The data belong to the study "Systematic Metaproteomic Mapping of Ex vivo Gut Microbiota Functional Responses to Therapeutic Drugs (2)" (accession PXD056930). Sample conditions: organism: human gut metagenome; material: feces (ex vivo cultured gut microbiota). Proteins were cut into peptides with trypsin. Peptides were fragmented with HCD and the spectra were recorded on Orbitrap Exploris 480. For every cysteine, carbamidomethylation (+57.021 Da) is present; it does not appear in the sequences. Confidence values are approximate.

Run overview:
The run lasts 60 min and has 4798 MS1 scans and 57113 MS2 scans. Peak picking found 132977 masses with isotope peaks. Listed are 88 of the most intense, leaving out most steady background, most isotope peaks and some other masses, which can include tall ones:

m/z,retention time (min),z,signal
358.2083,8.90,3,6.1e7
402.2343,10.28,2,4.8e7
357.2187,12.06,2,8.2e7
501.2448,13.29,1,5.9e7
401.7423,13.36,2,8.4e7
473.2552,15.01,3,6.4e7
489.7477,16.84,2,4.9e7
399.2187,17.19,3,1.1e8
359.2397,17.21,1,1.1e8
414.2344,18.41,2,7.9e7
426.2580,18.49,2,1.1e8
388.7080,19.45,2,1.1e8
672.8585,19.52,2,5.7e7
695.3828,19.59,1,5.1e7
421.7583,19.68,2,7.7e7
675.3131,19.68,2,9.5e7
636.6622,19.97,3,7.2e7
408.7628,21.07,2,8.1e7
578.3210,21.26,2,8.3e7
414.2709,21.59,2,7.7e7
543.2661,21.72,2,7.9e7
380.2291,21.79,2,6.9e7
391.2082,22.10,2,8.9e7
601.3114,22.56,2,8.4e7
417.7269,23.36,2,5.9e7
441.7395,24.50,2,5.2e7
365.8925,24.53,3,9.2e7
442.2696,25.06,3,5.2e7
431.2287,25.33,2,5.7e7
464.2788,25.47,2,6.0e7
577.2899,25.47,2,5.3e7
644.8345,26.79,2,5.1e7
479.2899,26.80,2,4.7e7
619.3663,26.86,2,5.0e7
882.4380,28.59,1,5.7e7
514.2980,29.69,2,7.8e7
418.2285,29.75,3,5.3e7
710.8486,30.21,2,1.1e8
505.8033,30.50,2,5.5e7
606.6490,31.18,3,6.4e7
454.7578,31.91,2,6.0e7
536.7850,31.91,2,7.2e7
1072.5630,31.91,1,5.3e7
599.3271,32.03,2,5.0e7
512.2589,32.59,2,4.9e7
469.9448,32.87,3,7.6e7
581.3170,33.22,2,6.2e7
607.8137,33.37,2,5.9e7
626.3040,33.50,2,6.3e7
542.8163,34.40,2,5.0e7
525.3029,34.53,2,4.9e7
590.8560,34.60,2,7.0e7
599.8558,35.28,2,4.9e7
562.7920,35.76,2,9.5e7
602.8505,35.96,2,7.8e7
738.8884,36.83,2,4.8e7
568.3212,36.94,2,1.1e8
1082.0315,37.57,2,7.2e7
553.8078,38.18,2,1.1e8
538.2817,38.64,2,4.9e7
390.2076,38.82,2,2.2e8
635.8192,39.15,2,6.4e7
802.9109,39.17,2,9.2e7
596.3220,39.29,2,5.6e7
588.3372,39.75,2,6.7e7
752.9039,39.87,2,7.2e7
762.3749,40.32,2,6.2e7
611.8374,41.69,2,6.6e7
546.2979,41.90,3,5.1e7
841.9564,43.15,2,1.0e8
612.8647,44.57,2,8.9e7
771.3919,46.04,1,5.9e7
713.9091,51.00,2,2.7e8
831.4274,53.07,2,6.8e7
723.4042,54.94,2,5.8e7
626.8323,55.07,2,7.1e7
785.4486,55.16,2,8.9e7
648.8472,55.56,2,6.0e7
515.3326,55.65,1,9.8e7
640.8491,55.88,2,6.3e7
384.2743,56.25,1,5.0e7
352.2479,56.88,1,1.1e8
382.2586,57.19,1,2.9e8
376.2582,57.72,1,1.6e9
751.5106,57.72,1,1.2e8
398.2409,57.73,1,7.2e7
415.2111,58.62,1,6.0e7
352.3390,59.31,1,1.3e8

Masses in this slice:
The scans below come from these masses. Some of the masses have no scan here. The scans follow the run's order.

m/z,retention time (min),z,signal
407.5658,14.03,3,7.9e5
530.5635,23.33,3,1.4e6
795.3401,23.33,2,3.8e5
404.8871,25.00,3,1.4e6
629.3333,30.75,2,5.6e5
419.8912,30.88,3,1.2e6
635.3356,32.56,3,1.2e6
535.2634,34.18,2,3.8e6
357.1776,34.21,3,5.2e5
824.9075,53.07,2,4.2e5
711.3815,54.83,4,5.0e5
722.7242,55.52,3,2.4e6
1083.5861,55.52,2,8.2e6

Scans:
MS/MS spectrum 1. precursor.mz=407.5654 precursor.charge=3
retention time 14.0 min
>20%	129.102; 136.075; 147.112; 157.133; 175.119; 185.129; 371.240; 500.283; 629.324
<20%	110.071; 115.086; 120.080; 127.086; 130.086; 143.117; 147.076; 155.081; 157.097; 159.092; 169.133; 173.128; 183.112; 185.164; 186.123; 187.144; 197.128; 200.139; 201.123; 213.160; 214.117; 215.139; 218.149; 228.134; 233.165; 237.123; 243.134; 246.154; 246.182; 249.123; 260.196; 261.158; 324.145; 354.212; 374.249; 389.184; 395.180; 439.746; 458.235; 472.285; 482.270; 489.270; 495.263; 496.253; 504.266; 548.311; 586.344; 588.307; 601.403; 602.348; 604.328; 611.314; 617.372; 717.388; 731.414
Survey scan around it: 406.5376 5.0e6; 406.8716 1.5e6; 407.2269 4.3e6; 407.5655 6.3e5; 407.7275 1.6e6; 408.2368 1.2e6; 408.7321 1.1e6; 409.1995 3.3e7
ID: VIEFNKDAKR picked at isotope +1 - highly likely
Explained peaks: y1 at 175.119, y3 at 374.249, y5 at 617.372, y7^2 at 439.746, y8^2 at 504.266, b2 at 213.160, b4 at 489.270, b6 at 731.414, y8-H2O^2 at 495.263, a2 at 185.164, Imm-F at 120.080

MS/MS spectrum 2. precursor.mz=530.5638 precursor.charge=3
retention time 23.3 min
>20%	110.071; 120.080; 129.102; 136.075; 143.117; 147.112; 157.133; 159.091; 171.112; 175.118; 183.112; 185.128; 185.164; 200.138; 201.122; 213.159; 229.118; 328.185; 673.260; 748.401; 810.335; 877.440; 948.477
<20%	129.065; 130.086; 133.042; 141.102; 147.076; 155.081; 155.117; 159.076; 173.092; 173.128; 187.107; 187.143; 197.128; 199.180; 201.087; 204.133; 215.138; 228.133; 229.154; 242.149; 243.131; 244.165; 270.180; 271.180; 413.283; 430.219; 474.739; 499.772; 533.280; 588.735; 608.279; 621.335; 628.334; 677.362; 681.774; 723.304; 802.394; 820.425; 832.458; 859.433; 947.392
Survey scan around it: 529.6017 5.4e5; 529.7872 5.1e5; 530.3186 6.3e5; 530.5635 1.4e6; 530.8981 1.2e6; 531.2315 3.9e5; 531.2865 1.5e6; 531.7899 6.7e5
ID: NIWNDHSDSMSQR - almost certain
Explained peaks: y1 at 175.118, y5 at 608.279, y6 at 723.304, y7 at 810.335, y8 at 947.392, y10^2 at 588.735, y11^2 at 681.774, b2 at 228.133, y11-NH3^2 at 673.260, a2 at 200.138, Imm-H at 110.071, Imm-W at 159.091

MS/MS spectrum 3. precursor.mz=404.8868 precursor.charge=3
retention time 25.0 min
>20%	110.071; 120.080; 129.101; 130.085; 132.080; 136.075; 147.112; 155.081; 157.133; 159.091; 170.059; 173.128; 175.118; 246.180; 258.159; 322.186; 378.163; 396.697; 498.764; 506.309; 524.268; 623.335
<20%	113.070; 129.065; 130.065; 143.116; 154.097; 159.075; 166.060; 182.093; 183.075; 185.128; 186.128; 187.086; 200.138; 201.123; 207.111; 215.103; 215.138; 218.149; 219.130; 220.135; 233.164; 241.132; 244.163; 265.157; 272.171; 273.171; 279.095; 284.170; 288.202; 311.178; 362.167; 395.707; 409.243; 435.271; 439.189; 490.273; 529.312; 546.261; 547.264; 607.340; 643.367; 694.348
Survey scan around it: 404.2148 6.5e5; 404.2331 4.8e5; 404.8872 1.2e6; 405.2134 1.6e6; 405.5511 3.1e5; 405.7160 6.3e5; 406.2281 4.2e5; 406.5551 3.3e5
ID: QAQEIHAFIR - almost certain
Explained peaks: y1 at 175.118, y2 at 288.202, y3 at 435.271, y4 at 506.309, y5 at 643.367, y5^2 at 322.186, y8-NH3^2 at 498.764, b2-H2O at 182.093, b2-NH3 at 183.075, b4-H2O at 439.189, Imm-H at 110.071, Imm-F at 120.080

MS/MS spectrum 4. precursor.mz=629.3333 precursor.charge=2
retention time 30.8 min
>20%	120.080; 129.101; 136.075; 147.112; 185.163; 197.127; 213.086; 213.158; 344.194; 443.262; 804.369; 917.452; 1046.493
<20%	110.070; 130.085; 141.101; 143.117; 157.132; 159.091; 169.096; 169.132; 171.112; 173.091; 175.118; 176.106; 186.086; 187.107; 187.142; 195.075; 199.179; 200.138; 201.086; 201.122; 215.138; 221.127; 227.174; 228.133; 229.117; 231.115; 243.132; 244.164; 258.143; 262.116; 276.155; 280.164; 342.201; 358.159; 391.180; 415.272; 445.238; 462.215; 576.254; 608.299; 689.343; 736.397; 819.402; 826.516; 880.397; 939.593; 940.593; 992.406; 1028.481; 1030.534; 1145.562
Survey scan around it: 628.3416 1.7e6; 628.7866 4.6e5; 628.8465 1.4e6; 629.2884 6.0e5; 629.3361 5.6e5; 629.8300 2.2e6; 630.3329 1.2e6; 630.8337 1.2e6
ID: FNFIKYPNSK - almost certain
Explained peaks: y1 at 147.112, y4 at 445.238, y5 at 608.299, y6 at 736.397, b2 at 262.116, y1-H2O at 129.101, y1-NH3 at 130.085, Imm-F at 120.080, Imm-Y at 136.075

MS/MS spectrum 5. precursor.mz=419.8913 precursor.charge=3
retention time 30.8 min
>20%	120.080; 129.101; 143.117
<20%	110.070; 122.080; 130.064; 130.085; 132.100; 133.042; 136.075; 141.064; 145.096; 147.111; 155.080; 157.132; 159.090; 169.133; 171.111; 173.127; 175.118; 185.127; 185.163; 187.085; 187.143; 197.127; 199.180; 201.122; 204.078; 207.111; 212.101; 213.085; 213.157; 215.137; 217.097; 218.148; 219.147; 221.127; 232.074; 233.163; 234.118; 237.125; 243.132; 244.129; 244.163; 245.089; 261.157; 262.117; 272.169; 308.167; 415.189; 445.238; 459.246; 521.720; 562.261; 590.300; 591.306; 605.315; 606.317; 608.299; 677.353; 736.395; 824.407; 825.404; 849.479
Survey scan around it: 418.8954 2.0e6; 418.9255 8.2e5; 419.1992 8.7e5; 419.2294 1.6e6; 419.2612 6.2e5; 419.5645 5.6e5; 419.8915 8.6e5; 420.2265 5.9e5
Same neutral mass as scan 4, at another charge and at about the same time. Recurring here: that scan's b2, y1, y4, y5 and y6.
ID: FNFIKYPNSK - almost certain
Explained peaks: y1 at 147.111, y4 at 445.238, y5 at 608.299, y6 at 736.395, y7 at 849.479, b2 at 262.117, y1-H2O at 129.101, y1-NH3 at 130.085, b2-NH3 at 245.089, int(PN) at 212.101, int(FI-CO) at 233.163, int(FI) at 261.157, Imm-F at 120.080, Imm-Y at 136.075

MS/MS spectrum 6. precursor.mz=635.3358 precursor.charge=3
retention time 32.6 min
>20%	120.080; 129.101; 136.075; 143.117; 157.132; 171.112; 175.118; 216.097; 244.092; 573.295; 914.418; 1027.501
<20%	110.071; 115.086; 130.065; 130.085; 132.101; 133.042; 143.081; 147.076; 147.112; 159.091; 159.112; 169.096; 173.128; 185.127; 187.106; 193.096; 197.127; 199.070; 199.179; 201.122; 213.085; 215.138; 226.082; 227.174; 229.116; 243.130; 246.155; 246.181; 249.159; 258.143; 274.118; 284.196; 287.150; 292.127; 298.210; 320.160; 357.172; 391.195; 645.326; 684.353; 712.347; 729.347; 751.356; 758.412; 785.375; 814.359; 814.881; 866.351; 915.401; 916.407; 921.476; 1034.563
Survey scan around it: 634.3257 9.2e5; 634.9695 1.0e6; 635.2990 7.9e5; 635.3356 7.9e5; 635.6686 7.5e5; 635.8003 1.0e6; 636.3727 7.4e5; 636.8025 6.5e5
ID: IAQGEQDKLYLGNLDAR - highly likely
Explained peaks: y1 at 175.118, y2 at 246.155, y6 at 645.326, y7 at 758.412, y8 at 921.476, y9 at 1034.563, b2 at 185.127, a2 at 157.132, Imm-Y at 136.075

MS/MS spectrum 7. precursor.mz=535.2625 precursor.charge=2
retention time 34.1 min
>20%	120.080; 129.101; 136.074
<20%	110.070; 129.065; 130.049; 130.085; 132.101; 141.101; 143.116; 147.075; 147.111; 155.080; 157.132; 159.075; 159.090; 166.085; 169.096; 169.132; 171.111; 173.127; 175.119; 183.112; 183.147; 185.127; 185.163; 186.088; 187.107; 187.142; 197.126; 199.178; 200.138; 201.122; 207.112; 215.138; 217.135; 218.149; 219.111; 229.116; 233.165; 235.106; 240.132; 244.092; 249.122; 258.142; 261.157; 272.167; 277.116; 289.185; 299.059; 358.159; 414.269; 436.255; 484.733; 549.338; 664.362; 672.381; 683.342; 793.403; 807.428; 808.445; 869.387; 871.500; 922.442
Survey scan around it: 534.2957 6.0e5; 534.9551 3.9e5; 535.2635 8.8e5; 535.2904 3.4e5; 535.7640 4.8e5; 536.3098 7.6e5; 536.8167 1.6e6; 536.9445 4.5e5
ID: FEEDLFAAK - almost certain
Explained peaks: y1 at 147.111, y2 at 218.149, y3 at 289.185, y4 at 436.255, y5 at 549.338, y6 at 664.362, y7 at 793.403, y8 at 922.442, b2 at 277.116, y1-H2O at 129.101, y1-NH3 at 130.085, y2-H2O at 200.138, y2-NH3 at 201.122, a2 at 249.122, int(FA) at 219.111, int(DL) at 229.116, int(LF-CO) at 233.165, int(LF) at 261.157, int(EDL) at 358.159, Imm-F at 120.080

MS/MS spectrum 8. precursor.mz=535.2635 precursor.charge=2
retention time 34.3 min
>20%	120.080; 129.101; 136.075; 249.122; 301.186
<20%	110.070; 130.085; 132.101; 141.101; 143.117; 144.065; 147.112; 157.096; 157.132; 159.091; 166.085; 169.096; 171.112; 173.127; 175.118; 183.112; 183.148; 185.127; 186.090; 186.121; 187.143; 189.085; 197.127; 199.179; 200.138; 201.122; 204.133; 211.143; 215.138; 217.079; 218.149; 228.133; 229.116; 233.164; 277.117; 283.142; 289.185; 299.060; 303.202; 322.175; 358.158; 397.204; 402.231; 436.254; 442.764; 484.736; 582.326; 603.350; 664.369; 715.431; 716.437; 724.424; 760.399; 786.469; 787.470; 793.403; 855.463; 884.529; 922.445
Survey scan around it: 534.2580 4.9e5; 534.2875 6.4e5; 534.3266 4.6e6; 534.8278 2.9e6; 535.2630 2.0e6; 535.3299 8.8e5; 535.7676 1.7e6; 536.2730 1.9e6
The same precursor as scan 7 and at about the same time. The peaks in common include that scan's b2, y1, y2, y3, y4, y6, y7 and y8.
ID: FEEDLFAAK - almost certain
Explained peaks: y1 at 147.112, y2 at 218.149, y3 at 289.185, y4 at 436.254, y6 at 664.369, y7 at 793.403, y7^2 at 397.204, y8 at 922.445, b2 at 277.117, y1-H2O at 129.101, y1-NH3 at 130.085, y2-H2O at 200.138, y2-NH3 at 201.122, a2 at 249.122, int(EDL) at 358.158, Imm-F at 120.080

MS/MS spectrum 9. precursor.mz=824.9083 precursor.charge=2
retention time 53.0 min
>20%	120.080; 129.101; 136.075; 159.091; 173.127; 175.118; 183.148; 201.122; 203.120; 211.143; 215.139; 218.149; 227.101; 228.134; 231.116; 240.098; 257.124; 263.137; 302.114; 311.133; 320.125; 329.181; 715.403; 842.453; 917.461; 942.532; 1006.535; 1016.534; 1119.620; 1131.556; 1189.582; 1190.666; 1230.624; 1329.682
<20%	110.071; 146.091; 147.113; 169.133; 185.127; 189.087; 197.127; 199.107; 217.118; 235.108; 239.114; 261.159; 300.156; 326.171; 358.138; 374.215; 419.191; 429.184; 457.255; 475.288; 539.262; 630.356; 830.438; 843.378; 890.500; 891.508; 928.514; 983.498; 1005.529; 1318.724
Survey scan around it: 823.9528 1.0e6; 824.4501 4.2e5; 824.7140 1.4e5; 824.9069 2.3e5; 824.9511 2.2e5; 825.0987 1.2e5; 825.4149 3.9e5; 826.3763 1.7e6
ID: TSMVVDVSDLLDQAR - highly likely
Explained peaks: y1 at 175.118, y3 at 374.215, y6 at 715.403, y7 at 830.438, y8 at 917.461, y9 at 1016.534, y10 at 1131.556, y11 at 1230.624, y12 at 1329.682, b2 at 189.087, b3 at 320.125, b4 at 419.191, b3-H2O at 302.114

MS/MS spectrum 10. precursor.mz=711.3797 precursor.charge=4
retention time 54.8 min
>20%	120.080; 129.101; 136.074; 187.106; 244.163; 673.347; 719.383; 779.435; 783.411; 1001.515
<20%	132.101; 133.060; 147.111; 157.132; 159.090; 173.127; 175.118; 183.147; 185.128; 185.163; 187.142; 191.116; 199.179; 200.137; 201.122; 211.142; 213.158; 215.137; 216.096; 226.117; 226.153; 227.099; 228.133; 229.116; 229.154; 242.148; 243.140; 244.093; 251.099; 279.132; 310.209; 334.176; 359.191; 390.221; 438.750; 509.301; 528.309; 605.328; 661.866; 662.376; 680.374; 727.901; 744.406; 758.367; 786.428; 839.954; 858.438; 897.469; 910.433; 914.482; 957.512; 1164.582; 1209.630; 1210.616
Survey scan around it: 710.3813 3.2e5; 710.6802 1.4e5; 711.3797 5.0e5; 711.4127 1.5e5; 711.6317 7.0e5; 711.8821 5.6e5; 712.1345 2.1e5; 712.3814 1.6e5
ID: NKATLKPEGQAALDQLYSQLSNLDPK - almost certain
Explained peaks: y1 at 147.111, y2 at 244.163, y3 at 359.191, y6 at 673.347, y7 at 786.428, y8 at 914.482, y9 at 1001.515, y10 at 1164.582, b2 at 243.140, b5 at 528.309, b12^2 at 605.328, b13^2 at 661.866, b14^2 at 719.383, b15^2 at 783.411, b16^2 at 839.954, y1-H2O at 129.101, y2-H2O at 226.153, y8-NH3 at 897.469, b2-NH3 at 226.117, int(AL-CO) at 157.132, int(LS-CO) at 173.127, int(AL) at 185.128, int(TL-CO) at 187.142, int(KA) at 200.137, int(LS) at 201.122, int(TL) at 215.137, int(SQ) at 216.096, int(PE) at 227.099, int(NL) at 228.133, int(LD) at 229.116, int(QL) at 242.148, int(YS) at 251.099, Imm-Y at 136.074

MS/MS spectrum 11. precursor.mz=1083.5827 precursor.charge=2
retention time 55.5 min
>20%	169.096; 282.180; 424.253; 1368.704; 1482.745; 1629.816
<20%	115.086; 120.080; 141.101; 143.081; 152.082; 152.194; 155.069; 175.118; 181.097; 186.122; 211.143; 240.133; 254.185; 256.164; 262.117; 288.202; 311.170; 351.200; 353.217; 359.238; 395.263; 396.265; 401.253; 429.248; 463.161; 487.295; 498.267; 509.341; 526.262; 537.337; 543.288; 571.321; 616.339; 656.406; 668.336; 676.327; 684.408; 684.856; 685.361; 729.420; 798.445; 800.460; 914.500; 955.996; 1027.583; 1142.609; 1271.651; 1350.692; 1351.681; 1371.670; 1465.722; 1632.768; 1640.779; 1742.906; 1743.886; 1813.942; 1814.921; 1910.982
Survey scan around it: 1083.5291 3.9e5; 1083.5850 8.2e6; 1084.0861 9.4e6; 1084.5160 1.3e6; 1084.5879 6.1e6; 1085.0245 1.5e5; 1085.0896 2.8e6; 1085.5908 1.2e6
ID: AALPAIFNPEDLNALEQALR - almost certain
Explained peaks: y1 at 175.118, y2 at 288.202, y3 at 359.238, y4 at 487.295, y5 at 616.339, y6 at 729.420, y7 at 800.460, y8 at 914.500, y9 at 1027.583, y10 at 1142.609, y11 at 1271.651, y12 at 1368.704, y12^2 at 684.856, y13 at 1482.745, y14 at 1629.816, y15 at 1742.906, y16 at 1813.942, y17 at 1910.982, y17^2 at 955.996, b2 at 143.081, b3 at 256.164, b4 at 353.217, b5 at 424.253, b6 at 537.337, b7 at 684.408, b8 at 798.445, y12-H2O at 1350.692, y12-NH3 at 1351.681, y13-NH3 at 1465.722, a2 at 115.086, a6 at 509.341, a7 at 656.406, int(PA-CO) at 141.101, int(PA) at 169.096, int(LP) at 211.143, int(FN) at 262.117, int(ALP) at 282.180, int(LPAI) at 395.263, int(PAIF) at 429.248, int(PAIFN) at 543.288, Imm-F at 120.080, y12^2 isotope at 685.361

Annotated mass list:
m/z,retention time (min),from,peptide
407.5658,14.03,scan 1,VIEFNKDAKR picked at isotope +1
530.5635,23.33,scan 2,NIWNDHSDSMSQR
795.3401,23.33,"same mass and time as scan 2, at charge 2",NIWNDHSDSMSQR
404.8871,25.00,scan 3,QAQEIHAFIR
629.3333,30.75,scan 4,FNFIKYPNSK
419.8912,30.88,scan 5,FNFIKYPNSK
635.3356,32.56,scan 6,IAQGEQDKLYLGNLDAR
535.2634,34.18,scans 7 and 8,FEEDLFAAK
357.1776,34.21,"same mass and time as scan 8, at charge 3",FEEDLFAAK
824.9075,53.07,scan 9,TSMVVDVSDLLDQAR
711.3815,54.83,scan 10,NKATLKPEGQAALDQLYSQLSNLDPK
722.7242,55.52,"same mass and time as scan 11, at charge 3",AALPAIFNPEDLNALEQALR
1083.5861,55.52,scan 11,AALPAIFNPEDLNALEQALR